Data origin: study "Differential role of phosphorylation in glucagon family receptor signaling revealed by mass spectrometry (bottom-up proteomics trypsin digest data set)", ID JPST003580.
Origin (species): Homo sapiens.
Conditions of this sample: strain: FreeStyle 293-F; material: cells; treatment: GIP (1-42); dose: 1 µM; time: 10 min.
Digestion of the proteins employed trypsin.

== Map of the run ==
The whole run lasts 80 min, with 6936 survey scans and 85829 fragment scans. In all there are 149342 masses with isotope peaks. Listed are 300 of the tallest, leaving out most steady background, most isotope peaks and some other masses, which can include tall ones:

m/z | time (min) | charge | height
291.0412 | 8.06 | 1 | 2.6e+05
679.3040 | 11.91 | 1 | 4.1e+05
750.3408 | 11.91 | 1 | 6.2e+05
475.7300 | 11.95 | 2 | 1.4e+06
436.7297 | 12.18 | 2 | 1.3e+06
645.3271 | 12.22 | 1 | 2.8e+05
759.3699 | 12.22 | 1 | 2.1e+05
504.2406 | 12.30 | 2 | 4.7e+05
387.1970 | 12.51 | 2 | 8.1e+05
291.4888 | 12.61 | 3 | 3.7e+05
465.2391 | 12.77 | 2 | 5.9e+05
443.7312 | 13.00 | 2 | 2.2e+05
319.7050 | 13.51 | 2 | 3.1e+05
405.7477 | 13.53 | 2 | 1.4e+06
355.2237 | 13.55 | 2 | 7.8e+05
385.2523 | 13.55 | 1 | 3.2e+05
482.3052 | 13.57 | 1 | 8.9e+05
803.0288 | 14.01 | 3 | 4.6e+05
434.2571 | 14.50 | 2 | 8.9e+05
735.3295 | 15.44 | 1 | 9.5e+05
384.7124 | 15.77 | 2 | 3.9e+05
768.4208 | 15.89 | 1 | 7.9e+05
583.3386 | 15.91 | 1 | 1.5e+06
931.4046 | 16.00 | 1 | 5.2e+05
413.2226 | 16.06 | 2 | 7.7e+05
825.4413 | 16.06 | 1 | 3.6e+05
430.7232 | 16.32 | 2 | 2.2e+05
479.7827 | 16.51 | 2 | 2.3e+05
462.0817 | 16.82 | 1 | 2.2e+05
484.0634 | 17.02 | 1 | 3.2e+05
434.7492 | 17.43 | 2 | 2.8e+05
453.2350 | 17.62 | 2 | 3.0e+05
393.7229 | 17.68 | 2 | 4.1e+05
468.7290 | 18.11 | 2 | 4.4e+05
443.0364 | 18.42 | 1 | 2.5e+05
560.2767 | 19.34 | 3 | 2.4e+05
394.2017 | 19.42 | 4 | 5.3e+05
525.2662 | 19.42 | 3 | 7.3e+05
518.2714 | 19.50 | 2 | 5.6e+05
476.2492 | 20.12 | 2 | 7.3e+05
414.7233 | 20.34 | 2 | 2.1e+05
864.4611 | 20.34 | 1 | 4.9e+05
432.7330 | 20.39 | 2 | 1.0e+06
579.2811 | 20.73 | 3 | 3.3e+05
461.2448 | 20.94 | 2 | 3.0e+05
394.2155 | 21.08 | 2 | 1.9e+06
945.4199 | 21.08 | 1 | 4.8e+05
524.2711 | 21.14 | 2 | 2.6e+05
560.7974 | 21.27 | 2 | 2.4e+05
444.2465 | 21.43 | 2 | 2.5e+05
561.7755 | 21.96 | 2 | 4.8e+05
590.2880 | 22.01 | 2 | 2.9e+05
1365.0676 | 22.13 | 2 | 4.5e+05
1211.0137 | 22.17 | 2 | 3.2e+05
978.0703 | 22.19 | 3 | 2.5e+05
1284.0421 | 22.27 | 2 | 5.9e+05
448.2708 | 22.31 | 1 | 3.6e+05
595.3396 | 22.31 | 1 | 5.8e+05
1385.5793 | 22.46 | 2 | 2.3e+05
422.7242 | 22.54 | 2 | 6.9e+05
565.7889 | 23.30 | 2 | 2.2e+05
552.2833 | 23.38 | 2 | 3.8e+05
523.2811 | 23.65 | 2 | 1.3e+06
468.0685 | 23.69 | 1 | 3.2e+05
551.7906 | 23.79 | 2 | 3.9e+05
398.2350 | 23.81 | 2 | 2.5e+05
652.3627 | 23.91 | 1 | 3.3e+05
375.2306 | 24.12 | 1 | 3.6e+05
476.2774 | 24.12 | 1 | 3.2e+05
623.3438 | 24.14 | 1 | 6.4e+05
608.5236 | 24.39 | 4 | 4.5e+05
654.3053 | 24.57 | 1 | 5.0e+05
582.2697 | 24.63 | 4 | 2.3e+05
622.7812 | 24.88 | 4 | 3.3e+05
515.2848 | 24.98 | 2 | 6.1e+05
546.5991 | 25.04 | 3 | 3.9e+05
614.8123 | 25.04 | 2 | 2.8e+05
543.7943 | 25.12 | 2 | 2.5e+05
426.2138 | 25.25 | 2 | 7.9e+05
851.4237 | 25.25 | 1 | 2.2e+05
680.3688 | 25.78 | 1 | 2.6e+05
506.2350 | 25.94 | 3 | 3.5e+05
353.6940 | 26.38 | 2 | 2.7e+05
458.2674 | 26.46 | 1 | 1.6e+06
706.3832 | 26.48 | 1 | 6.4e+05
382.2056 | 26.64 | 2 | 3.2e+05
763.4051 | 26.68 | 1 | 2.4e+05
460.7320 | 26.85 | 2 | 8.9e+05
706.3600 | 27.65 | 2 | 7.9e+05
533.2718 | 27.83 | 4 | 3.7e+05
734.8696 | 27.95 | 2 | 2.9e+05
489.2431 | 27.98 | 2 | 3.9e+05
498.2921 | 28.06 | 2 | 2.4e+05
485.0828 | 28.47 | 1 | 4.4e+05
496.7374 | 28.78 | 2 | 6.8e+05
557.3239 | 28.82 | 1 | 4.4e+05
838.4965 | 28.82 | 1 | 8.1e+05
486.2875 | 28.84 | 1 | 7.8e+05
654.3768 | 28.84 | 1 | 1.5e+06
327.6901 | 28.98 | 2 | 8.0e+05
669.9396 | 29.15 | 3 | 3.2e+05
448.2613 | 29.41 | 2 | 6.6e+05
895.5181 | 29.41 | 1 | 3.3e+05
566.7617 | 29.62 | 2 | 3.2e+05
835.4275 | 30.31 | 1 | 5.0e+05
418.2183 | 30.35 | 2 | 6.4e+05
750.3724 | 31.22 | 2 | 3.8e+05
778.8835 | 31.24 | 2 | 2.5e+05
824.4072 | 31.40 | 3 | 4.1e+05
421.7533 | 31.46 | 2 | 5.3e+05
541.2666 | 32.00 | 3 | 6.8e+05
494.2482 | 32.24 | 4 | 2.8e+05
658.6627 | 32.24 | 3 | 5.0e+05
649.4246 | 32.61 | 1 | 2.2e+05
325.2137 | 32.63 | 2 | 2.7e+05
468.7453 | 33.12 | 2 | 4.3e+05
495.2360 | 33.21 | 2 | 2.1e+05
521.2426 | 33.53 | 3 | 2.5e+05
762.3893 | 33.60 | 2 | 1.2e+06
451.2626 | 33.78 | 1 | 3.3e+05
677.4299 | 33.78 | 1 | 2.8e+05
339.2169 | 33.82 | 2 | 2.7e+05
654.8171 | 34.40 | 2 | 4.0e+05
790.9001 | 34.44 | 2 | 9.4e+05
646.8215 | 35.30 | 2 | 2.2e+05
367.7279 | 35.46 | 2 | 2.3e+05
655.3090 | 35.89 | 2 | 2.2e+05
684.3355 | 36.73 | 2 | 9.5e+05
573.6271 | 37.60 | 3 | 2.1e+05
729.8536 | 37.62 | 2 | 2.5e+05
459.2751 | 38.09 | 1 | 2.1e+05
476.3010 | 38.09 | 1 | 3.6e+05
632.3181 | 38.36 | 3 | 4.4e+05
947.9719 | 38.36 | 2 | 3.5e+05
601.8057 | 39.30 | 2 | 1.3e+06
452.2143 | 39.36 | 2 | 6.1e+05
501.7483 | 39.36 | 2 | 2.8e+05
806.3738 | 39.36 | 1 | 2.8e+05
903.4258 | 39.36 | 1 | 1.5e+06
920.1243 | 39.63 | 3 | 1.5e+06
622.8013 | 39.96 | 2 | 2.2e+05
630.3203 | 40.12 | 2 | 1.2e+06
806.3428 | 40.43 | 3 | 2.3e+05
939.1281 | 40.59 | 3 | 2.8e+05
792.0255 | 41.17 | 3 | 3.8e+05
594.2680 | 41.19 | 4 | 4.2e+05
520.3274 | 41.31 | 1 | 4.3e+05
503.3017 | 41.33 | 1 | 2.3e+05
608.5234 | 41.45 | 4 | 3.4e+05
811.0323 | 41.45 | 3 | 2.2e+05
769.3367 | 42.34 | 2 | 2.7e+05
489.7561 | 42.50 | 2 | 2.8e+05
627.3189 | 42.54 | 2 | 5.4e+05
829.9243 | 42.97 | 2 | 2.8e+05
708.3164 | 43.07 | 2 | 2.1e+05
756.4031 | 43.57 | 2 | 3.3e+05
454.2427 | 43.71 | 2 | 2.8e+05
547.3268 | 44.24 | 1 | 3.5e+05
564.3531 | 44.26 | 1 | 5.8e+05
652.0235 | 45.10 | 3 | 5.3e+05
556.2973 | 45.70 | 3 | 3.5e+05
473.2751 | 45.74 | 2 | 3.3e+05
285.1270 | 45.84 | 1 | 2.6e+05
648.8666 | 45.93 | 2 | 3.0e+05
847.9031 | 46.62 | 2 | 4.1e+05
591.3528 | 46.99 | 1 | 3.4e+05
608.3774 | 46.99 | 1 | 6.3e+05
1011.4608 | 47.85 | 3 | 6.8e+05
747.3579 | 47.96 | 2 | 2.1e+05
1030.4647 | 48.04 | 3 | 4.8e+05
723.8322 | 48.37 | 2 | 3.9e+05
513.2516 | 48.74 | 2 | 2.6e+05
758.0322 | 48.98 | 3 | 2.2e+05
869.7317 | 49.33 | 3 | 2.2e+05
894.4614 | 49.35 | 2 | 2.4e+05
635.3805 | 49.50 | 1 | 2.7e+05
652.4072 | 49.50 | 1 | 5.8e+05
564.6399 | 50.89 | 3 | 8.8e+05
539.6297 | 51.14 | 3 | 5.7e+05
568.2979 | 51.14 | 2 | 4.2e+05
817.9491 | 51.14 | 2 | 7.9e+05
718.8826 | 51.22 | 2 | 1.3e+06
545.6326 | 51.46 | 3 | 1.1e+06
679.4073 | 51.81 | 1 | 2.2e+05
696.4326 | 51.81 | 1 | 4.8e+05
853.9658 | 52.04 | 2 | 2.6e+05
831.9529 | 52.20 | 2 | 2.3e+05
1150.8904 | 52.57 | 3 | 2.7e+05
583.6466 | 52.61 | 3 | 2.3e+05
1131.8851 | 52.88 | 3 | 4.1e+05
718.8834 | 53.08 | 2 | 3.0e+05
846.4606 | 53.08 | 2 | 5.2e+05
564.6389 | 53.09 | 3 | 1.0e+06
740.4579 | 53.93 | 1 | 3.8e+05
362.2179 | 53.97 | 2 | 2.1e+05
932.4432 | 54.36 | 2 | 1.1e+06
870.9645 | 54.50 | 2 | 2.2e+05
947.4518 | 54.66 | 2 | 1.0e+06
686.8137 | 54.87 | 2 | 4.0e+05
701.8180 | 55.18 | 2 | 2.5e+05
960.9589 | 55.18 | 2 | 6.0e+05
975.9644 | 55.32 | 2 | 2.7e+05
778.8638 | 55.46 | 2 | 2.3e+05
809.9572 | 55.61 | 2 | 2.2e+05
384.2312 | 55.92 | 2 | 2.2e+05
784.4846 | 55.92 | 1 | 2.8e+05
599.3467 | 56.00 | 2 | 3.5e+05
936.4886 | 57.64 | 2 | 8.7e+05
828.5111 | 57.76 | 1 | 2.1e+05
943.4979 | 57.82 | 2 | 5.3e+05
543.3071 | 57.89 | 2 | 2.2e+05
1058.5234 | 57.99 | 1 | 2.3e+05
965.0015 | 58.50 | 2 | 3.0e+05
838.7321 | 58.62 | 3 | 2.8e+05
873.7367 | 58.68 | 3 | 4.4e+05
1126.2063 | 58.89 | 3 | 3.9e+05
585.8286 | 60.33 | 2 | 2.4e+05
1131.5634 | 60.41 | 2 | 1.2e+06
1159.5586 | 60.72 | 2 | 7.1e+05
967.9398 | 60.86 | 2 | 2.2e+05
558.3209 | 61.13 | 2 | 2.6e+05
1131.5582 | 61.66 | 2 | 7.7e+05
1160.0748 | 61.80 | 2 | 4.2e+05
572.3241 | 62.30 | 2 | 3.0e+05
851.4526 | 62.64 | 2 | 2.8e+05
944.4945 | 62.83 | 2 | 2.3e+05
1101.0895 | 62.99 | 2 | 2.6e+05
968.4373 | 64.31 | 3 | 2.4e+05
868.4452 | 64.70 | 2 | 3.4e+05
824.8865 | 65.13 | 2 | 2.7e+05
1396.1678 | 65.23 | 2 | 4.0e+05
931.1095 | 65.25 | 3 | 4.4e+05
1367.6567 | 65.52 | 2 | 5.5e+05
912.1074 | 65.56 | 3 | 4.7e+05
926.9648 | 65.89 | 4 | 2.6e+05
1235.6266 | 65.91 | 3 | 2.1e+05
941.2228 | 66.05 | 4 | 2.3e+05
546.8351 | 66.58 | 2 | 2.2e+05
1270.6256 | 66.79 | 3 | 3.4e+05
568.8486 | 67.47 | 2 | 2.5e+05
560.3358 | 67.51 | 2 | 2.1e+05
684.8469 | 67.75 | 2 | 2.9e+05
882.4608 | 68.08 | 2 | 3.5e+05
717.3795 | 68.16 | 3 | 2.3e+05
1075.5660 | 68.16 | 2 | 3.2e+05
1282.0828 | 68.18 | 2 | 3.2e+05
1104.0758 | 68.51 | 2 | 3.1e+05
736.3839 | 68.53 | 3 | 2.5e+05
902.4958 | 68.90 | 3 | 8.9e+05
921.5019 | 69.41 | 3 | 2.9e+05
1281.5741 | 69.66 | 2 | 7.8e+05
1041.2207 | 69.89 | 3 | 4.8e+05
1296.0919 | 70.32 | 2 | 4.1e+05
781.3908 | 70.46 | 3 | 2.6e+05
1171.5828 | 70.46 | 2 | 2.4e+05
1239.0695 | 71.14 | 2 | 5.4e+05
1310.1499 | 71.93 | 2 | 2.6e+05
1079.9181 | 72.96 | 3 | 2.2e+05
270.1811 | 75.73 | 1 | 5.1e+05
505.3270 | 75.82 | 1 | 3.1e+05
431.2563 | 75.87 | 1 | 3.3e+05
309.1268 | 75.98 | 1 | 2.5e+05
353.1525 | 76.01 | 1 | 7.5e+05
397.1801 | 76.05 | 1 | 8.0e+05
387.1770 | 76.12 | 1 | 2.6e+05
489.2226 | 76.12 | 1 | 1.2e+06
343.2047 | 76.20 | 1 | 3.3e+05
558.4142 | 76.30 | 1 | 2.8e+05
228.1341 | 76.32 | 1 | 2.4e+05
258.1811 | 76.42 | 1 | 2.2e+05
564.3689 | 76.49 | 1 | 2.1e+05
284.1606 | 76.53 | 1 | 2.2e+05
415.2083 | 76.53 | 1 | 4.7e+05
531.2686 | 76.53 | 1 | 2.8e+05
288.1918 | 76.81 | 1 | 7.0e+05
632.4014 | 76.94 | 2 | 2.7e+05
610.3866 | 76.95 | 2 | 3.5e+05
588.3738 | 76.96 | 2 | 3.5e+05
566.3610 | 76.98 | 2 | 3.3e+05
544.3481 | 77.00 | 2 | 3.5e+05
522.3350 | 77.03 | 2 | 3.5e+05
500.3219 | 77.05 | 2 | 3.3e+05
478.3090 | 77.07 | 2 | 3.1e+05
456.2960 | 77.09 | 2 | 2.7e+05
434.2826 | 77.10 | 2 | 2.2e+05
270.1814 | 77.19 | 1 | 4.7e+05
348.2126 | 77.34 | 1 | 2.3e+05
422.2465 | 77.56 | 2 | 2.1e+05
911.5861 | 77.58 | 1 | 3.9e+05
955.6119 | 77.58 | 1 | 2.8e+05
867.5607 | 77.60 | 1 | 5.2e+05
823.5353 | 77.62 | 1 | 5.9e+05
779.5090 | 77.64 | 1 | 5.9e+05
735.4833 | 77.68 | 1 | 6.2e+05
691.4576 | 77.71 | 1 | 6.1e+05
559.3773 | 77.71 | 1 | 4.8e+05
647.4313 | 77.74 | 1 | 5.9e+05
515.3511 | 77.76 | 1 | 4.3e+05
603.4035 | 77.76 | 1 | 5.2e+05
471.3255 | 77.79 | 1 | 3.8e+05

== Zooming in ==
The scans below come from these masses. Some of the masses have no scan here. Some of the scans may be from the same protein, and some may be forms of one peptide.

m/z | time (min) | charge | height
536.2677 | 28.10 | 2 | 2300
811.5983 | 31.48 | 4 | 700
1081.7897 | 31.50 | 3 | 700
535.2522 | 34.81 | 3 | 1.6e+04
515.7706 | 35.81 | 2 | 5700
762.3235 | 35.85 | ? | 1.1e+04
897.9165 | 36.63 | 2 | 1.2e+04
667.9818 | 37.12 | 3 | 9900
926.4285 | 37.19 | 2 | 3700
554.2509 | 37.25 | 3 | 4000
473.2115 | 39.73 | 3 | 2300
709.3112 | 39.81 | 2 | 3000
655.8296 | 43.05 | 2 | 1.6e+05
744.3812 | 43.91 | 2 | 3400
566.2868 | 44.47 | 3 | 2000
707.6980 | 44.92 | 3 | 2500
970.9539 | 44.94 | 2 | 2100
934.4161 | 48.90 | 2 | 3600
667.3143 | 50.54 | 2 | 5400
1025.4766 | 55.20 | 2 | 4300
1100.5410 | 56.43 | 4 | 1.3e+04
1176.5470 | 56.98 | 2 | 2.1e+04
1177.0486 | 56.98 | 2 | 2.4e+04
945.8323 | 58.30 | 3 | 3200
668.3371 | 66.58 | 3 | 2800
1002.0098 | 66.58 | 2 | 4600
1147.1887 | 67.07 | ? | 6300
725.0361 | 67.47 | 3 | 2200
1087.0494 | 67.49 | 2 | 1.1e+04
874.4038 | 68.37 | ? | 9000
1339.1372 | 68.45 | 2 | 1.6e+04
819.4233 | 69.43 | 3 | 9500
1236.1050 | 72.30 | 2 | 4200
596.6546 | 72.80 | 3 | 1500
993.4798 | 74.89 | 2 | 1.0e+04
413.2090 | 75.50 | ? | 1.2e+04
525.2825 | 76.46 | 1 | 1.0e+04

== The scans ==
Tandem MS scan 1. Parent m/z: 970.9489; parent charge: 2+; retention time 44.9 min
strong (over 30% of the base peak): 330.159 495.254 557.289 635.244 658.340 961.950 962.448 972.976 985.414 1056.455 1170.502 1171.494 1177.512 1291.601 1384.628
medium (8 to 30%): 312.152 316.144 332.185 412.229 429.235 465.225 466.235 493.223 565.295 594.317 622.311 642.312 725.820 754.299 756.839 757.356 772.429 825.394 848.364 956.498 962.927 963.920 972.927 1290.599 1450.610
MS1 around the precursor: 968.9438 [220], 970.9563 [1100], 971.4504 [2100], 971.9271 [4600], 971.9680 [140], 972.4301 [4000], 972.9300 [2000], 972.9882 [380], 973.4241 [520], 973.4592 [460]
Peak annotations: {"495.254": "y4", "594.317": "y5", "825.394": "y7", "985.414": "y8", "493.223": "y8++", "1056.455": "y9", "1170.502": "y10", "1384.628": "y12", "756.839": "y13++", "429.235": "b4", "557.289": "b5", "658.340": "b6", "956.498": "b9", "961.950": "prec-H2O++", "962.448": "prec-NH3++"}
Interpretation: LDSLQTLNAC[Carbamidomethyl]C[Carbamidomethyl]AVYGQK - 0.99
From: MMS19 nucleotide excision repair protein homolog (MMS19, Q96T76)

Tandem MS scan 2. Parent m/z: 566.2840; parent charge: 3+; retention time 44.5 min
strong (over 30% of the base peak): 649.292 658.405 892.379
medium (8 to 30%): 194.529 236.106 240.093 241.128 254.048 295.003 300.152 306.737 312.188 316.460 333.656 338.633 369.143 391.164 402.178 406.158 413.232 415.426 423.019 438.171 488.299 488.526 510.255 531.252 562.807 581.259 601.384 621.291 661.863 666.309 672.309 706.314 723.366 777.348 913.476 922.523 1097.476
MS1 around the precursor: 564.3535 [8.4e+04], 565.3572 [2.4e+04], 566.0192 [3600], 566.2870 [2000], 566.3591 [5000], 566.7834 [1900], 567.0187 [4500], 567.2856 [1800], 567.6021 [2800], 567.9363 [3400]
Peak annotations: {"488.299": "y4", "601.384": "y5", "658.405": "y6", "649.292": "b5", "777.348": "b6", "892.379": "b7", "723.366": "y12-NH3++", "438.171": "b7-NH3++", "621.291": "a5", "300.152": "internal GIE", "413.232": "internal GIEI"}
Interpretation: AYREEQDFGIEIVK - 0.90
From: Protein cereblon (CRBN, Q96SW2)

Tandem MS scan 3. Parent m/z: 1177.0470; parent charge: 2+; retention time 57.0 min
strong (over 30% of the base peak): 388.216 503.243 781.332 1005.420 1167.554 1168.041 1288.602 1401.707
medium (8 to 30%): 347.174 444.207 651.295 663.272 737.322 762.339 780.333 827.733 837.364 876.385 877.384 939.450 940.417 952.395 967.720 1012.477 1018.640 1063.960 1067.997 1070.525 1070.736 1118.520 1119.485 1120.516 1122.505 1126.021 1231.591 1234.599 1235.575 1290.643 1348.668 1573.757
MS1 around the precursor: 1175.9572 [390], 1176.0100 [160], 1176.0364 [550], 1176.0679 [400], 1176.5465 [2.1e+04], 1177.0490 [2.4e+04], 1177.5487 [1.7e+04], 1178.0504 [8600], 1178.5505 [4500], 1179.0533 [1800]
Peak annotations: {"388.216": "y4", "503.243": "y5", "663.272": "y6", "762.339": "y7", "876.385": "y8", "1005.420": "y9", "1118.520": "y10", "1231.591": "y11", "1288.602": "y12", "1401.707": "y13", "1573.757": "y15", "1120.516": "y21++", "651.295": "b6", "780.333": "b7", "837.364": "b8", "952.395": "b9", "1122.505": "b11", "1235.575": "b12", "1348.668": "b13", "1067.997": "y20-H2O++", "1168.041": "prec-H2O++", "877.384": "y8 isotope"}
Interpretation: ISYTDAEGN[Deamidated]LGLLENVC[Carbamidomethyl]DPSGK - 0.98
From: WD repeat and HMG-box DNA-binding protein 1 (WDHD1, O75717)

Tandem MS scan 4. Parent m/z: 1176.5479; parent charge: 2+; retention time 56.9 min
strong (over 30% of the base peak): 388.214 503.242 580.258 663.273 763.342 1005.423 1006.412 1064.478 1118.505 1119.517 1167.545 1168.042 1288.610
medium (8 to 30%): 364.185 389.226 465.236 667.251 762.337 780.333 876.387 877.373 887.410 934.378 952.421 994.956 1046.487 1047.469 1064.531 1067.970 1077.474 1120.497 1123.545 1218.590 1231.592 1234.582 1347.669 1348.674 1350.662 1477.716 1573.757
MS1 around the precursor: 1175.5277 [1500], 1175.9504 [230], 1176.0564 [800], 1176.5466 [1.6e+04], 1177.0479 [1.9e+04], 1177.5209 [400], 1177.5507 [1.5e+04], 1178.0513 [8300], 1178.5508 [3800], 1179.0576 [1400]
Against scan 3, the neutral mass is about 1.00 Da lighter. Shared peaks include that scan's y5, y6, y7, y8, y9, y10, y11 and y12. Moved by the same mass: that scan's b12 to 1234.582, b13 to 1347.669.
Peak annotations: {"388.214": "y4", "503.242": "y5", "663.273": "y6", "762.337": "y7", "876.387": "y8", "1005.423": "y9", "1118.505": "y10", "1231.592": "y11", "1288.610": "y12", "994.956": "y19++", "364.185": "b3", "465.236": "b4", "580.258": "b5", "780.333": "b7", "1064.478": "b10", "1234.582": "b12", "1347.669": "b13", "1067.970": "y20-NH3++", "934.378": "b9-NH3", "1047.469": "b10-NH3", "1167.545": "prec-H2O++", "1168.042": "prec-NH3++", "1119.517": "y10 isotope", "1348.674": "b13 isotope"}
Interpretation: ISYTDAEGNLGLLENVC[Carbamidomethyl]DPSGK - 0.99
From: WD repeat and HMG-box DNA-binding protein 1 (WDHD1, O75717)

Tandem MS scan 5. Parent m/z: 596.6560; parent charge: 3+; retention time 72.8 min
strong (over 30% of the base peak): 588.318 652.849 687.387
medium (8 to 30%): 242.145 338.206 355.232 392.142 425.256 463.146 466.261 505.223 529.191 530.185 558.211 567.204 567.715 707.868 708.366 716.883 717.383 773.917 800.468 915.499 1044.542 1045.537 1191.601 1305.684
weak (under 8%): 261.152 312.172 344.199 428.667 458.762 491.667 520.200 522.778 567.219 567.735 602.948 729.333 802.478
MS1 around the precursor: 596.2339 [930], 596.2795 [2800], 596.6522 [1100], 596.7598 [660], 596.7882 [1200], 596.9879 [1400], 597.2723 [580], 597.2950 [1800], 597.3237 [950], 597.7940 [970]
Peak annotations: {"312.172": "y2", "425.256": "y3", "588.318": "y4", "687.387": "y5", "344.199": "y5++", "800.468": "y6", "915.499": "y7", "1044.542": "y8", "522.778": "y8++", "1191.601": "y9", "652.849": "y10++", "716.883": "y11++", "707.868": "y11-H2O++", "708.366": "y11-NH3++", "338.206": "b3-H2O", "466.261": "b4-H2O", "355.232": "internal LLQ", "392.142": "internal FED", "505.223": "internal LFED", "717.383": "y11++ isotope", "1045.537": "y8 isotope"}
Interpretation: ELLQLFEDLVYLHR - 0.99
From: Serine/threonine-protein kinase ATR (ATR, Q13535)

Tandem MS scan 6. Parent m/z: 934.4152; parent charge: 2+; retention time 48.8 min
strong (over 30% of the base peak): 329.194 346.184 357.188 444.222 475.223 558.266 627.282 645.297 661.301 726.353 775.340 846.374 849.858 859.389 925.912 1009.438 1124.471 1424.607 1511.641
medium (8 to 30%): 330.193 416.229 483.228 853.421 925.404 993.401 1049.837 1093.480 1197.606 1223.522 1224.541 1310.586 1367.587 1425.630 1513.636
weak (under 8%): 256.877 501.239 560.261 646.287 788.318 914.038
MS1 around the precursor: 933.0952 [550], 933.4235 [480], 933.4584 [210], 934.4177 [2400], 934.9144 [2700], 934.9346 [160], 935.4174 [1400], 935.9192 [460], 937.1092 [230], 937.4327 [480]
Peak annotations: {"329.194": "y3", "444.222": "b4", "846.374": "b7", "1424.607": "b13", "416.229": "a4", "925.404": "prec-H2O++"}
Interpretation: LLC[Carbamidomethyl]GEC[Carbamidomethyl]LGELGAIDPGR, carrying a calcium ion in place of two protons (+37.947 Da) at an undetermined site - 0.30; anything else - 0.70
From: Serine/threonine-protein kinase ATR (ATR, Q13535), if the peptide is right

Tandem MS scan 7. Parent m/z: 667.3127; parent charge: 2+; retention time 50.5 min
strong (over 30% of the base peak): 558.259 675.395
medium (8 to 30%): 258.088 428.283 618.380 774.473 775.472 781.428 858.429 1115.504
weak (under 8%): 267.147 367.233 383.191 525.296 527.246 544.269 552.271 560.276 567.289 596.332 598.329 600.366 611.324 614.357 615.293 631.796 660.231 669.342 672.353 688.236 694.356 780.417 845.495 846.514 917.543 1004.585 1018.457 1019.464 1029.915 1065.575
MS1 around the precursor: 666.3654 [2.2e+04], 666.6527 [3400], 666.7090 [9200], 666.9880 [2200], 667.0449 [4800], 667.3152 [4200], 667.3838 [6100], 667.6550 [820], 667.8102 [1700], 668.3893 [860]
Peak annotations: {"428.283": "y4", "672.353": "y6", "858.429": "y7", "1018.457": "y8", "1115.504": "y9", "558.259": "y9++", "631.796": "y10++", "258.088": "internal PC[Carbamidomethyl]", "688.236": "internal PC[Carbamidomethyl]WDE", "1019.464": "y8 isotope"}
Interpretation: AFPC[Carbamidomethyl]WDEPAIK - 0.99
From: Puromycin-sensitive aminopeptidase (NPEPPS, P55786)

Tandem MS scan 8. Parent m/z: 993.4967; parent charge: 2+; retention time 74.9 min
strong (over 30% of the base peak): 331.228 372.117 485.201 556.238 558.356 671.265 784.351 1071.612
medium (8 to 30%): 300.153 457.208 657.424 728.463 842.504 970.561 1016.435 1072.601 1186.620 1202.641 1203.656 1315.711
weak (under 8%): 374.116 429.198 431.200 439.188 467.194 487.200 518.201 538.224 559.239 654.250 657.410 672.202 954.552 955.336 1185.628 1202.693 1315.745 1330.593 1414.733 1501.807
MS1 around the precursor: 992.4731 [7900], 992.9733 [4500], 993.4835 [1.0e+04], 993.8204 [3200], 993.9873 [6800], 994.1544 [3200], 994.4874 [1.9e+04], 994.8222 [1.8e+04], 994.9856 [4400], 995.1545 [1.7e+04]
Peak annotations: {"331.228": "y3", "558.356": "y5", "657.424": "y6", "728.463": "y7", "842.504": "y8", "970.561": "y9", "1071.612": "y10", "1202.641": "y11", "1315.745": "y12", "1501.807": "y14", "372.117": "b3", "485.201": "b4", "556.238": "b5", "671.265": "b6", "784.351": "b7", "1016.435": "b9", "1185.628": "y11-NH3", "467.194": "b4-H2O", "538.224": "b5-H2O", "457.208": "a4", "300.153": "internal LAD"}
Interpretation: C[Pyro-carbamidomethyl]VELADLMTQNAVNLAIK - 0.70; anything else - 0.30
From: WD repeat and HMG-box DNA-binding protein 1 (WDHD1, O75717), if the peptide is right

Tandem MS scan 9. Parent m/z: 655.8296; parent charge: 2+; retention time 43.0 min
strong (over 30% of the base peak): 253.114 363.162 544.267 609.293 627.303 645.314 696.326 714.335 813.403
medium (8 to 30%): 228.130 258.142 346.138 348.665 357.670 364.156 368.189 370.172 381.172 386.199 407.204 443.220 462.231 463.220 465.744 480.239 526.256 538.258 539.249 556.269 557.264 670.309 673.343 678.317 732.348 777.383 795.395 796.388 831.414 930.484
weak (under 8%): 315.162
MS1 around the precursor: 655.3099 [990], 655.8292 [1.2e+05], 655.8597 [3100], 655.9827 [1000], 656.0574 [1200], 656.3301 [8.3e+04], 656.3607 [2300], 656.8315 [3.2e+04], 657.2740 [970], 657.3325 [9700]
Peak annotations: {"539.249": "y4", "386.199": "b3", "443.220": "b4", "544.267": "b5", "368.189": "b3-H2O", "526.256": "b5-H2O"}
Interpretation: QEKGTRASNYR with an M+1 precursor - 0.15; FSYKFKMAC[Carbamidomethyl]K with an M+1 precursor - 0.15; anything else - 0.70

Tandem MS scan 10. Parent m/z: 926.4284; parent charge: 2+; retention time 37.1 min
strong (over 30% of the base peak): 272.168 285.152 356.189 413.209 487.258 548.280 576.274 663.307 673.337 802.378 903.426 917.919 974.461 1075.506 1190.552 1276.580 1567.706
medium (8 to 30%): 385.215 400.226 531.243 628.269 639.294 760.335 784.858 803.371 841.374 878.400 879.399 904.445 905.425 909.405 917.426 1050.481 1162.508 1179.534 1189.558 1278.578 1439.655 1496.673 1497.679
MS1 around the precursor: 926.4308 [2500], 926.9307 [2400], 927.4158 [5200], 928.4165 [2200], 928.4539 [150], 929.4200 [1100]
Peak annotations: {"272.168": "y2", "400.226": "y3", "487.258": "y4", "673.337": "y5", "802.378": "y6", "903.426": "y7", "974.461": "y8", "1075.506": "y9", "1189.558": "y10", "1276.580": "y11", "1439.655": "y12", "1496.673": "y13", "1567.706": "y14", "841.374": "y15++", "285.152": "b2", "356.189": "b3", "413.209": "b4", "576.274": "b5", "663.307": "b6", "878.400": "b8", "1050.481": "b10", "1179.534": "b11", "760.335": "b7-NH3", "1162.508": "b11-NH3", "385.215": "a4", "548.280": "a5", "917.426": "prec-H2O++", "917.919": "prec-NH3++", "1497.679": "y13 isotope"}
Interpretation: [Carbamidomethyl]-LNAGYSNTATEWSQPR - 0.90
From: WD repeat and HMG-box DNA-binding protein 1 (WDHD1, O75717)

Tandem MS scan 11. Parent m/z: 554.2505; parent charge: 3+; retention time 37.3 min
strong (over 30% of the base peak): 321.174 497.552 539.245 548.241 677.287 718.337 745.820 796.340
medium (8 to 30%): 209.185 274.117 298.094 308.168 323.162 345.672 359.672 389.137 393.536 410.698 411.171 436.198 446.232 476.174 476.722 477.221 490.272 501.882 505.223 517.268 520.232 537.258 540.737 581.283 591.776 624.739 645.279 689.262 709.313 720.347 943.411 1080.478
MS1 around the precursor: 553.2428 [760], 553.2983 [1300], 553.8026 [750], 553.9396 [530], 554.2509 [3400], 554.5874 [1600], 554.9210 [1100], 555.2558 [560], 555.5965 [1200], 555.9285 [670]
Peak annotations: {"321.174": "y3", "436.198": "y4", "709.313": "y6", "796.340": "y7", "943.411": "y8", "1080.478": "y9", "540.737": "y9++", "677.287": "y11++", "745.820": "y12++", "497.552": "y12+++", "308.168": "b2", "581.283": "b4", "718.337": "b5", "359.672": "b5++", "476.722": "b7++", "520.232": "b8++", "548.241": "prec-H2O+++", "274.117": "internal C[Carbamidomethyl]L", "298.094": "internal HC[Carbamidomethyl]", "476.174": "internal SSWD"}
Interpretation: [Carbamidomethyl]-LHC[Carbamidomethyl]LHFSSWDSSK - 0.65; LH[Carbamidomethyl]C[Carbamidomethyl]LHFSSWDSSK - 0.05; anything else - 0.30
From: WD repeat and HMG-box DNA-binding protein 1 (WDHD1, O75717), if the peptide is right

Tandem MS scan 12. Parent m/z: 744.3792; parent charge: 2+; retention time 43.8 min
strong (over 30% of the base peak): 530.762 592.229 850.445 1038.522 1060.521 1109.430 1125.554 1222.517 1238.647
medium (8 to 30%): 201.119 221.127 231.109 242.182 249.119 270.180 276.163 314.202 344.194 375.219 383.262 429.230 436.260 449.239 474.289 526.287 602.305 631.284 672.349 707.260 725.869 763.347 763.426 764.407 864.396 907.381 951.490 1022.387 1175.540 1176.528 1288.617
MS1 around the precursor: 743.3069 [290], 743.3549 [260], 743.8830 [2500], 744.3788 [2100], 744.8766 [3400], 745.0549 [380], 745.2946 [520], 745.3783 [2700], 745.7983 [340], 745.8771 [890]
Peak annotations: {"449.239": "y5", "850.445": "y9", "951.490": "y10", "1038.522": "b10", "1125.554": "b11", "344.194": "y4-H2O"}
Interpretation: YVSSVTSRTGSSGAK with an M+1 precursor - 0.50; anything else - 0.50
From: Microtubule-associated protein tau (MAPT, P10636), if the peptide is right

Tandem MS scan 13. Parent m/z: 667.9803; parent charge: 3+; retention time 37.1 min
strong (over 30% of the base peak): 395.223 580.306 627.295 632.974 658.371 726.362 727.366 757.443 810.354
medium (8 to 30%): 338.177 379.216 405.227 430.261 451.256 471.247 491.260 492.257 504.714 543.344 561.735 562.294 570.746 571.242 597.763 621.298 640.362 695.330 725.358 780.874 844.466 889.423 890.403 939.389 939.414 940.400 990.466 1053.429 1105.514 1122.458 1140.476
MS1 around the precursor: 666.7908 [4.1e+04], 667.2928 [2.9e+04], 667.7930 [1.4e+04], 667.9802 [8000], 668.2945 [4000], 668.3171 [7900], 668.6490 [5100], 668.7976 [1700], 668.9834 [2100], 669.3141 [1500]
Peak annotations: {"889.423": "y15++", "338.177": "b3", "451.256": "b4", "580.306": "b5", "695.330": "b6", "810.354": "b7", "939.414": "b8", "1053.429": "b9", "1140.476": "b10", "570.746": "b10++", "844.466": "y7-H2O", "562.294": "b5-H2O", "1122.458": "b10-H2O", "561.735": "b10-H2O++"}
Interpretation: SHILEDDENSVD[Carbamidomethyl]ISMLK - 0.35; SHILEDDENSVDISM[Carbamidomethyl]LK - 0.35; anything else - 0.30
From: WD repeat and HMG-box DNA-binding protein 1 (WDHD1, O75717), if the peptide is right

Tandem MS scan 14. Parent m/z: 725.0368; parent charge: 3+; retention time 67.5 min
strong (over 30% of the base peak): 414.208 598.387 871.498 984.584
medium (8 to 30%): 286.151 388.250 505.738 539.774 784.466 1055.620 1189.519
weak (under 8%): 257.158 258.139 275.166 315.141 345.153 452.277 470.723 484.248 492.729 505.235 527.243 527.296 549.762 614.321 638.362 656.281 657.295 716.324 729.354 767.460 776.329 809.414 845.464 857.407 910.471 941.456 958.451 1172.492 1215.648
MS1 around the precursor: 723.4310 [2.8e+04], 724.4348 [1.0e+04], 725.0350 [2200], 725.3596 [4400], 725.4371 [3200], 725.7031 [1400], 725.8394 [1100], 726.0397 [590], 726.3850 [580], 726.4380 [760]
Peak annotations: {"275.166": "y2", "388.250": "y3", "598.387": "y5", "784.466": "y6", "871.498": "y7", "984.584": "y8", "1055.620": "y9", "1215.648": "y10", "286.151": "b2", "414.208": "b3", "527.296": "b4", "614.321": "b5", "729.354": "b6", "857.407": "b7", "958.451": "b8", "1189.519": "b10", "257.158": "y2-H2O", "258.139": "y2-NH3", "1172.492": "b10-NH3", "315.141": "internal WQ", "484.248": "internal ISWP"}
Interpretation: VWQISDQTC[Carbamidomethyl]AISWPLLQK - 0.99
From: WD repeat and HMG-box DNA-binding protein 1 (WDHD1, O75717)

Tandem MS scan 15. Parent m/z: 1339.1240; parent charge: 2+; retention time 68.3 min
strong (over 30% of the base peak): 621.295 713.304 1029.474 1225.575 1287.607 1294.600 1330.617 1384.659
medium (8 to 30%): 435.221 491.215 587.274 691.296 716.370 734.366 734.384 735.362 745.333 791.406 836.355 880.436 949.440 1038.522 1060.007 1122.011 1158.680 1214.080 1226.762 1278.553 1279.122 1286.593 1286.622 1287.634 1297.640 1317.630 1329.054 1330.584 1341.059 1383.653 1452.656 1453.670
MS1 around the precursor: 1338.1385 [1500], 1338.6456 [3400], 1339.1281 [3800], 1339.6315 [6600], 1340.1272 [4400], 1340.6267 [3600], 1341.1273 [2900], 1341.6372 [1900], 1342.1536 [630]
Peak annotations: {"1294.600": "y11", "1452.656": "y13", "1122.011": "y20++", "1214.080": "y22++", "435.221": "b4", "621.295": "b5", "734.384": "b6", "791.406": "b7", "1225.575": "b11", "1383.653": "b13", "1286.622": "y23-H2O++", "716.370": "b6-H2O", "1330.617": "prec-NH3++", "1453.670": "y13 isotope"}
Interpretation: SYLAWIGFSAEGTPC[Carbamidomethyl]YVDSEGIVR - 0.90
From: WD repeat and HMG-box DNA-binding protein 1 (WDHD1, O75717)

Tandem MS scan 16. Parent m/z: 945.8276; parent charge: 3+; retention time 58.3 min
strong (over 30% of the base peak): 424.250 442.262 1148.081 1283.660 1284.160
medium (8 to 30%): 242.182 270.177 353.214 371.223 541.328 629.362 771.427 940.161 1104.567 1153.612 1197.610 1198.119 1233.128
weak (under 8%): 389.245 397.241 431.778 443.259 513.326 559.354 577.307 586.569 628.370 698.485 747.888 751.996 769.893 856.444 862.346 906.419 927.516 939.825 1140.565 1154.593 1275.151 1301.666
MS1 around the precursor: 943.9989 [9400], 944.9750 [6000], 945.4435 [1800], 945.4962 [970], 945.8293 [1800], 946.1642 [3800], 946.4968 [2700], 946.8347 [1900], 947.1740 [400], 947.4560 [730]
Peak annotations: {"389.245": "y3", "559.354": "y5", "771.427": "y7", "927.516": "y9", "1153.612": "y11", "577.307": "y11++", "769.893": "y14++", "1104.567": "y20++", "1148.081": "y21++", "1197.610": "y22++", "1233.128": "y23++", "1283.660": "y24++", "270.177": "b2", "371.223": "b3", "442.262": "b4", "541.328": "b5", "628.370": "b6", "856.444": "b8", "1275.151": "y24-NH3++", "353.214": "b3-H2O", "424.250": "b4-H2O", "242.182": "a2", "939.825": "prec-H2O+++", "940.161": "prec-NH3+++", "1198.119": "y22++ isotope", "1284.160": "y24++ isotope"}
Interpretation: [Carbamidomethyl]-LVTAVSNNTIQVHTFPEGVPDGILTR - 0.40; anything else - 0.60
From: WD repeat and HMG-box DNA-binding protein 1 (WDHD1, O75717), if the peptide is right

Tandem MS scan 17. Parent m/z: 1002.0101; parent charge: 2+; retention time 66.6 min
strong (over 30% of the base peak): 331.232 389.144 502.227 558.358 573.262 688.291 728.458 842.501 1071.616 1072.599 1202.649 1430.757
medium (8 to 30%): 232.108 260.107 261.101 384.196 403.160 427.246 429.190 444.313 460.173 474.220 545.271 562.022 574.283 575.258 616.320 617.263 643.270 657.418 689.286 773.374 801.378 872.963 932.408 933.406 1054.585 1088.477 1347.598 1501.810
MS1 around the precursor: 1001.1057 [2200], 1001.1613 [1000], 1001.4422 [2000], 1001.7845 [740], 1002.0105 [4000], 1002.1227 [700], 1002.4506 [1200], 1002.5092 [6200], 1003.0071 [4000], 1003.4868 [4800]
Peak annotations: {"331.232": "y3", "444.313": "y4", "558.358": "y5", "657.418": "y6", "728.458": "y7", "842.501": "y8", "1071.616": "y10", "1202.649": "y11", "1430.757": "y13", "1501.810": "y14", "260.107": "b2", "389.144": "b3", "502.227": "b4", "573.262": "b5", "688.291": "b6", "801.378": "b7", "932.408": "b8", "1054.585": "y10-NH3", "232.108": "a2", "545.271": "a5", "933.406": "b8 isotope"}
Interpretation: C[Carbamidomethyl]VELADLMTQNAVNLAIK - 0.99
From: WD repeat and HMG-box DNA-binding protein 1 (WDHD1, O75717)

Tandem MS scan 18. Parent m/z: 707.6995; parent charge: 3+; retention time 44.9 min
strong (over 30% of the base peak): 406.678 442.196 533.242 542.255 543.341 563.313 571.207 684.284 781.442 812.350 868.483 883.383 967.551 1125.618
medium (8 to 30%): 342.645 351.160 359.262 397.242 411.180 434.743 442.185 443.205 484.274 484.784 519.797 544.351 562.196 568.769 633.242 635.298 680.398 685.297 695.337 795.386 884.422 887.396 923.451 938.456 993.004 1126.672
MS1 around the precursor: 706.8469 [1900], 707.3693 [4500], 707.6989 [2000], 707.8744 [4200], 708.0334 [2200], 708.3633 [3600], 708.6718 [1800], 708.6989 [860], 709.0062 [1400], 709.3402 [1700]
Peak annotations: {"359.262": "y3", "543.341": "y5", "680.398": "y6", "781.442": "y7", "868.483": "y8", "434.743": "y8++", "967.551": "y9", "484.274": "y9++", "519.797": "y10++", "1125.618": "y11", "563.313": "y11++", "411.180": "b3", "571.207": "b4", "684.284": "b5", "342.645": "b5++", "812.350": "b6", "406.678": "b6++", "883.383": "b7", "442.196": "b7++", "542.255": "b9++", "938.456": "b17++", "533.242": "b9-H2O++", "568.769": "b10-H2O++", "397.242": "internal PSIV"}
Interpretation: HLC[Carbamidomethyl]C[Carbamidomethyl]LQALSAVSTHPSIVK - 0.99
From: MMS19 nucleotide excision repair protein homolog (MMS19, Q96T76)

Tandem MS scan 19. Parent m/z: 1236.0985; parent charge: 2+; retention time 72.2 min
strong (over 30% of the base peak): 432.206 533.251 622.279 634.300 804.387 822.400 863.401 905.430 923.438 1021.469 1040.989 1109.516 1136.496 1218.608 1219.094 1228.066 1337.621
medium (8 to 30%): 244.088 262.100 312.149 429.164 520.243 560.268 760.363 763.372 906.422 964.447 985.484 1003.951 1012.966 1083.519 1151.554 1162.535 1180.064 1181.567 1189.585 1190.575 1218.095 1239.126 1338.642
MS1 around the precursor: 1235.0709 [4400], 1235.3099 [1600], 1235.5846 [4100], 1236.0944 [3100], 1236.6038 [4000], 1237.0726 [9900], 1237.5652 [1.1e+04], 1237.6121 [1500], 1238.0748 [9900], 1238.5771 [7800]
Peak annotations: {"905.430": "y8", "1190.575": "y11", "1151.554": "b10"}
Interpretation: GDVFGDVFWKEATLAQSC[Carbamidomethyl]ANVR with an M+1 precursor - 0.50; M[Oxidation]SSFVRQIDFALDWVEVEAGR - 0.05; anything else - 0.45
From: Voltage-gated delayed rectifier potassium channel KCNH1 (KCNH1, O95259), if the peptide is right

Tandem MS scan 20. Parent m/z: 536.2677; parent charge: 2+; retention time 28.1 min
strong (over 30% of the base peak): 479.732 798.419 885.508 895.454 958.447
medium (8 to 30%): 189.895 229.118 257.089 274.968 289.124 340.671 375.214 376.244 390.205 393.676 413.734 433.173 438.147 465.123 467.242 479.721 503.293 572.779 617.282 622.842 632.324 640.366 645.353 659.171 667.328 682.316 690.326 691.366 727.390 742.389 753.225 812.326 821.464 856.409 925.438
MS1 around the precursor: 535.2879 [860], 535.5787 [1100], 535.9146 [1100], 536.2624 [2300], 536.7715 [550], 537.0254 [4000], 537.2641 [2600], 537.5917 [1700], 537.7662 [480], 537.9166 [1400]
Peak annotations: {"503.293": "y4", "640.366": "y5", "727.390": "y6", "798.419": "y7", "958.447": "y8", "479.732": "y8++", "925.438": "b8"}
Interpretation: IC[Carbamidomethyl]ASHIGWK - 0.99
From: Protein cereblon (CRBN, Q96SW2)

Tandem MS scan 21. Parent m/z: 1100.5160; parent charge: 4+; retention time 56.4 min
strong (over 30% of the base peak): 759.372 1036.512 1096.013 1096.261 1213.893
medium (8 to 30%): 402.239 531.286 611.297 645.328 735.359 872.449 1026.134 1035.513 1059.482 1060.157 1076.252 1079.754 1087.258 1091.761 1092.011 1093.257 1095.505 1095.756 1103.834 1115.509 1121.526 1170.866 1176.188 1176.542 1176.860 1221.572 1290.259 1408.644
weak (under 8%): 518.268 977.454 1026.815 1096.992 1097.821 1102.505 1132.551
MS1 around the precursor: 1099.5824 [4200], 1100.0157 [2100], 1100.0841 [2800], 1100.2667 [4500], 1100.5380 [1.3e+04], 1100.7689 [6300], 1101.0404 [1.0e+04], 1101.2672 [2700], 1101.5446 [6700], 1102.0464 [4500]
Peak annotations: {"402.239": "y3", "531.286": "y4", "645.328": "y5", "759.372": "y6", "872.449": "y7", "1035.513": "y8", "518.268": "y8++", "1221.572": "y9", "611.297": "y9++", "735.359": "y11++", "1096.013": "prec-H2O++++", "1096.261": "prec-NH3++++"}
Interpretation: DTLM[Oxidation]ISRTPEVTC[Carbamidomethyl]VVVDVSQDDPEVQFTWYINNEQVR - 0.60; anything else - 0.40

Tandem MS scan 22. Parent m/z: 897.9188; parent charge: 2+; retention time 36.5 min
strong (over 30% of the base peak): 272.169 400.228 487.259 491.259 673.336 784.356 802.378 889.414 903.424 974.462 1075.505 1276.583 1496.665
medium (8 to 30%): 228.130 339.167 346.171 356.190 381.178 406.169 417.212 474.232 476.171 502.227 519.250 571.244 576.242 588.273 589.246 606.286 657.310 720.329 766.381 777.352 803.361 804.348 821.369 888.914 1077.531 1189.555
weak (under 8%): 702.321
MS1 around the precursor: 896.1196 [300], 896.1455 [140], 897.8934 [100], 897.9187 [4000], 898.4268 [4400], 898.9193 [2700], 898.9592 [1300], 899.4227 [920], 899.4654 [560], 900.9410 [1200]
Against scan 10, the neutral mass is about 57.02 Da lighter. Recurring here: that scan's y5, y6, y7, y8, y9, y10, y11 and y13. Moved by the same mass: scan 10's b2 to 228.130, b4 to 356.190, b5 to 519.250, b6 to 606.286, b8 to 821.369.
Peak annotations: {"272.169": "y2", "400.228": "y3", "487.259": "y4", "673.336": "y5", "802.378": "y6", "903.424": "y7", "974.462": "y8", "1075.505": "y9", "1189.555": "y10", "1276.583": "y11", "1496.665": "y13", "784.356": "y14++", "228.130": "b2", "356.190": "b4", "519.250": "b5", "606.286": "b6", "720.329": "b7", "821.369": "b8", "339.167": "b4-NH3", "502.227": "b5-NH3", "588.273": "b6-H2O", "702.321": "b7-H2O", "803.361": "b8-H2O", "804.348": "b8-NH3", "491.259": "a5", "888.914": "prec-H2O++", "889.414": "prec-NH3++", "406.169": "internal NAGY"}
Interpretation: LNAGYSNTATEWSQPR - 0.99
From: WD repeat and HMG-box DNA-binding protein 1 (WDHD1, O75717)

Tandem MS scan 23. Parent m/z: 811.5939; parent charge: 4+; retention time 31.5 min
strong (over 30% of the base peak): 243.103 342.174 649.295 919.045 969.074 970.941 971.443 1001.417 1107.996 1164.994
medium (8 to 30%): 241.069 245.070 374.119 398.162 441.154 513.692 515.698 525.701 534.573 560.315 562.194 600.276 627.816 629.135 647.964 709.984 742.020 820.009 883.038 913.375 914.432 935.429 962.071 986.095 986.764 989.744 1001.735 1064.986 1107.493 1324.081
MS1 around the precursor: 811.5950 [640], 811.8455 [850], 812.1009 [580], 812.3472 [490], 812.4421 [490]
Peak annotations: {"649.295": "y6", "914.432": "y8", "935.429": "y16++", "970.941": "y17++", "1107.493": "y20++", "1164.994": "y21++", "820.009": "y22+++", "243.103": "b2", "342.174": "b3", "971.443": "y17++ isotope", "1107.996": "y20++ isotope"}
Interpretation: NQVEEDAEDSGEADDEEKPEIHKPGQNSF - 0.90
From: WD repeat and HMG-box DNA-binding protein 1 (WDHD1, O75717)

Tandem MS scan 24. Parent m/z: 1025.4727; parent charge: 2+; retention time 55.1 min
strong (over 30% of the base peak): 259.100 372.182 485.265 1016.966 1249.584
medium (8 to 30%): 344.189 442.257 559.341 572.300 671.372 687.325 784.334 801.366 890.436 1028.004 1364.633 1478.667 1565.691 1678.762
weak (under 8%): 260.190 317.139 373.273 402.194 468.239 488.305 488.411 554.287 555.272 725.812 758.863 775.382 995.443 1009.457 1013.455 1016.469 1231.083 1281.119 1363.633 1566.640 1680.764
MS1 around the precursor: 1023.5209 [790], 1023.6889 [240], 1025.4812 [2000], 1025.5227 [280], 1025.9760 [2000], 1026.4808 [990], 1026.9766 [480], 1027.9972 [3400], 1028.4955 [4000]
Peak annotations: {"373.273": "y3", "488.305": "y4", "559.341": "y5", "890.436": "y8", "1249.584": "y11", "1363.633": "y12", "1478.667": "y13", "1565.691": "y14", "1678.762": "y15", "259.100": "b2", "372.182": "b3", "485.265": "b4", "572.300": "b5", "687.325": "b6", "801.366": "b7", "1013.455": "b9", "671.372": "y6-NH3", "468.239": "b4-NH3", "554.287": "b5-H2O", "555.272": "b5-NH3", "784.334": "b7-NH3", "995.443": "b9-H2O", "344.189": "a3", "1016.469": "prec-H2O++", "1016.966": "prec-NH3++"}
Interpretation: [Carbamidomethyl]-SNILSDNPDFSDEADIIK - 0.70; anything else - 0.30
From: WD repeat and HMG-box DNA-binding protein 1 (WDHD1, O75717), if the peptide is right

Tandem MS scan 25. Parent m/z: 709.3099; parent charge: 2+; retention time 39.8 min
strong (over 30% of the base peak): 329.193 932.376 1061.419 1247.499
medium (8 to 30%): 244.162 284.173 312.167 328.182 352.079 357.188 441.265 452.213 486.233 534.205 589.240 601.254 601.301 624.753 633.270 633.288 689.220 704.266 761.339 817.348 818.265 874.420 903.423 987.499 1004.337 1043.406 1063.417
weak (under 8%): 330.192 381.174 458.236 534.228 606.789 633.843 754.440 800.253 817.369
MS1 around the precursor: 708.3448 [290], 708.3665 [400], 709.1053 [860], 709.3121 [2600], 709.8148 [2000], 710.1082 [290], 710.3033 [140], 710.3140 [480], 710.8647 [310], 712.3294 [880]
Peak annotations: {"244.162": "y2", "589.240": "y5", "704.266": "y6", "817.348": "y7", "932.376": "y8", "1061.419": "y9", "1247.499": "y10", "357.188": "b2", "486.233": "b3", "601.254": "b4", "1043.406": "y9-H2O", "329.193": "a2", "458.236": "a3"}
Interpretation: [Carbamidomethyl]-IWEDLDDDDPK - 0.85; anything else - 0.15
From: WD repeat and HMG-box DNA-binding protein 1 (WDHD1, O75717)

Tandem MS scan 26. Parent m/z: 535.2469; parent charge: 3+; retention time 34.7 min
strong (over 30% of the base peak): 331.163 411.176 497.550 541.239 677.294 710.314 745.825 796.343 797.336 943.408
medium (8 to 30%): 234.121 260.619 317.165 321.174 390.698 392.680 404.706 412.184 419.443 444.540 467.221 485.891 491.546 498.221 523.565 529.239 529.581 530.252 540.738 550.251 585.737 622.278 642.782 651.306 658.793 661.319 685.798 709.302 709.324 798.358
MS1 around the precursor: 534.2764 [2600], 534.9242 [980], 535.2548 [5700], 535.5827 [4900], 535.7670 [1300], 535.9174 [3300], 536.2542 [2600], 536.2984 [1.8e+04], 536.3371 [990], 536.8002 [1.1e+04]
Peak annotations: {"321.174": "y3", "622.278": "y5", "709.302": "y6", "796.343": "y7", "943.408": "y8", "540.738": "y9++", "677.294": "y11++", "745.825": "y12++", "497.550": "y12+++", "411.176": "b3", "661.319": "b5", "331.163": "b5++", "685.798": "b11++", "529.239": "prec-H2O+++"}
Interpretation: LHC[Carbamidomethyl]LHFSSWDSSK - 0.99
From: WD repeat and HMG-box DNA-binding protein 1 (WDHD1, O75717)

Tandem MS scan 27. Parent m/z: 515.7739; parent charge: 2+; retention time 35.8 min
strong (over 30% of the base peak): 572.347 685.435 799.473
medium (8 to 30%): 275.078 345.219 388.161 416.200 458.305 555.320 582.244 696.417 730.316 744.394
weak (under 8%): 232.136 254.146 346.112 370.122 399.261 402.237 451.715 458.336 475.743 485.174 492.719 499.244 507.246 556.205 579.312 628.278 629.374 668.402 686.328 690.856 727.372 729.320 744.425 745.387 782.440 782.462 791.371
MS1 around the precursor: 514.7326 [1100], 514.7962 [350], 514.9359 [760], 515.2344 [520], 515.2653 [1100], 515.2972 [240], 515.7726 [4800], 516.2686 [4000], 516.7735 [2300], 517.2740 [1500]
Peak annotations: {"232.136": "y2", "345.219": "y3", "458.305": "y4", "572.347": "y5", "685.435": "y6", "799.473": "y7", "346.112": "b3", "686.328": "b6", "555.320": "y5-NH3", "668.402": "y6-NH3", "782.462": "y7-NH3", "556.205": "b5-NH3", "275.078": "internal C[Carbamidomethyl]N", "388.161": "internal C[Carbamidomethyl]NL"}
Interpretation: AC[Carbamidomethyl]NLNLIGR - 0.99
From: Protein cereblon (CRBN, Q96SW2)

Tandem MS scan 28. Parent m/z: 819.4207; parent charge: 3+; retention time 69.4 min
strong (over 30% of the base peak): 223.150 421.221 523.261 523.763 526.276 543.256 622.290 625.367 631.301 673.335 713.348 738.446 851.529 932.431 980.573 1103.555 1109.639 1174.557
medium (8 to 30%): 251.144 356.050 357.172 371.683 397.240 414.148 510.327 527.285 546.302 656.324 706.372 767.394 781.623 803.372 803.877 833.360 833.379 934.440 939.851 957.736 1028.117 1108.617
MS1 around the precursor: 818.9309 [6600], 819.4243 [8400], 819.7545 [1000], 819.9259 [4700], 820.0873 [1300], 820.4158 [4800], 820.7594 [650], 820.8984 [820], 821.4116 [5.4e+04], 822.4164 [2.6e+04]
Peak annotations: {"510.327": "y4", "625.367": "y5", "738.446": "y6", "851.529": "y7", "980.573": "y8", "1108.617": "y9", "706.372": "y12++", "1103.555": "y18++", "251.144": "b2", "526.276": "b4", "673.335": "b5", "833.379": "b6", "932.431": "b7", "523.261": "b8++", "1174.557": "b9", "631.301": "b10++", "803.372": "b13++", "546.302": "y9-NH3++", "656.324": "b5-NH3", "622.290": "b10-H2O++", "223.150": "a2", "523.763": "b8++ isotope", "803.877": "b13++ isotope"}
Interpretation: HIFQFC[Carbamidomethyl]VLESSQEILDLIHK - 0.99
From: TATA-binding protein-associated factor 172 (BTAF1, O14981)

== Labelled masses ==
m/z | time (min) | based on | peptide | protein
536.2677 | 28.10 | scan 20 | IC[Carbamidomethyl]ASHIGWK | CRBN
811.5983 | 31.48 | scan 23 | NQVEEDAEDSGEADDEEKPEIHKPGQNSF | WDHD1
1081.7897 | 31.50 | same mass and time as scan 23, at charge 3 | NQVEEDAEDSGEADDEEKPEIHKPGQNSF | WDHD1
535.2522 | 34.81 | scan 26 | LHC[Carbamidomethyl]LHFSSWDSSK | WDHD1
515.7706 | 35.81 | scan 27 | AC[Carbamidomethyl]NLNLIGR | CRBN
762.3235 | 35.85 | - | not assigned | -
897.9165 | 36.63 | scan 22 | LNAGYSNTATEWSQPR | WDHD1
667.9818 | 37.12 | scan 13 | SHILEDDENSVD[Carbamidomethyl]ISMLK (only a guess) | WDHD1, if the peptide is right
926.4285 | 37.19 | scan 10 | [Carbamidomethyl]-LNAGYSNTATEWSQPR | WDHD1
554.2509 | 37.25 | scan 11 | [Carbamidomethyl]-LHC[Carbamidomethyl]LHFSSWDSSK (uncertain) | WDHD1, if the peptide is right
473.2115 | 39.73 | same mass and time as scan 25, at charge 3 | [Carbamidomethyl]-IWEDLDDDDPK | WDHD1
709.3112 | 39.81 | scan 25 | [Carbamidomethyl]-IWEDLDDDDPK | WDHD1
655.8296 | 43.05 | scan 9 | QEKGTRASNYR with an M+1 precursor (only a guess) | -
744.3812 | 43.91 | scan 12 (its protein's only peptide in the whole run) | YVSSVTSRTGSSGAK with an M+1 precursor (uncertain) | MAPT, if the peptide is right (rests on one peptide)
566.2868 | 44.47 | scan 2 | AYREEQDFGIEIVK | CRBN
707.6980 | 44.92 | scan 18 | HLC[Carbamidomethyl]C[Carbamidomethyl]LQALSAVSTHPSIVK | MMS19
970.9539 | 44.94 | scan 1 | LDSLQTLNAC[Carbamidomethyl]C[Carbamidomethyl]AVYGQK | MMS19
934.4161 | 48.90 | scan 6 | LLC[Carbamidomethyl]GEC[Carbamidomethyl]LGELGAIDPGR, carrying a calcium ion in place of two protons (+37.947 Da) at an undetermined site (only a guess) | ATR, if the peptide is right
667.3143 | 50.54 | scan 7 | AFPC[Carbamidomethyl]WDEPAIK | NPEPPS
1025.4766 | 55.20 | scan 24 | [Carbamidomethyl]-SNILSDNPDFSDEADIIK (uncertain) | WDHD1, if the peptide is right
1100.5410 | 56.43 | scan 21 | DTLM[Oxidation]ISRTPEVTC[Carbamidomethyl]VVVDVSQDDPEVQFTWYINNEQVR (uncertain) | -
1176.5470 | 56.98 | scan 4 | ISYTDAEGNLGLLENVC[Carbamidomethyl]DPSGK | WDHD1
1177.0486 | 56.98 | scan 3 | ISYTDAEGN[Deamidated]LGLLENVC[Carbamidomethyl]DPSGK | WDHD1
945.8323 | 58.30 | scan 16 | [Carbamidomethyl]-LVTAVSNNTIQVHTFPEGVPDGILTR (only a guess) | WDHD1, if the peptide is right
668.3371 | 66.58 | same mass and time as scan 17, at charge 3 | C[Carbamidomethyl]VELADLMTQNAVNLAIK | WDHD1
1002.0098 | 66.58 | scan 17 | C[Carbamidomethyl]VELADLMTQNAVNLAIK | WDHD1
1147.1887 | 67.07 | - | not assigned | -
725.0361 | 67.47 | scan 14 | VWQISDQTC[Carbamidomethyl]AISWPLLQK | WDHD1
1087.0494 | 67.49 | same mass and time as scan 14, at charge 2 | VWQISDQTC[Carbamidomethyl]AISWPLLQK | WDHD1
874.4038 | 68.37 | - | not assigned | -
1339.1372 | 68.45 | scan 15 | SYLAWIGFSAEGTPC[Carbamidomethyl]YVDSEGIVR | WDHD1
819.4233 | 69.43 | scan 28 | HIFQFC[Carbamidomethyl]VLESSQEILDLIHK | BTAF1
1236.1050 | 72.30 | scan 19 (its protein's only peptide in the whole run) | GDVFGDVFWKEATLAQSC[Carbamidomethyl]ANVR with an M+1 precursor (only a guess) | KCNH1, if the peptide is right (rests on one peptide)
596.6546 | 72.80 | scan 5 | ELLQLFEDLVYLHR | ATR
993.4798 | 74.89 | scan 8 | C[Pyro-carbamidomethyl]VELADLMTQNAVNLAIK (uncertain) | WDHD1, if the peptide is right
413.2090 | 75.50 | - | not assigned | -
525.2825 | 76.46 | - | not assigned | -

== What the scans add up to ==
- Scans 1 and 18: 2 peptides of MMS19 nucleotide excision repair protein homolog (MMS19, Q96T76). These scans cover residues 276-292 and 552-570 of its 1030 residues.
- Scans 2, 20 and 27: 3 peptides of Protein cereblon (CRBN, Q96SW2). These scans cover residues 143-156, 365-373 and 393-401 of its 442 residues.
- Scans 3, 4, 10, 14, 15, 17, 22, 23, 25 and 26: 8 peptides of WD repeat and HMG-box DNA-binding protein 1 (WDHD1, O75717). These scans cover residues 39-49, 162-179, 288-309, 511-523, 625-648, 781-798, 841-856 and 859-887 of its 1129 residues. Scans 8, 11, 13, 16 and 24 may belong here too.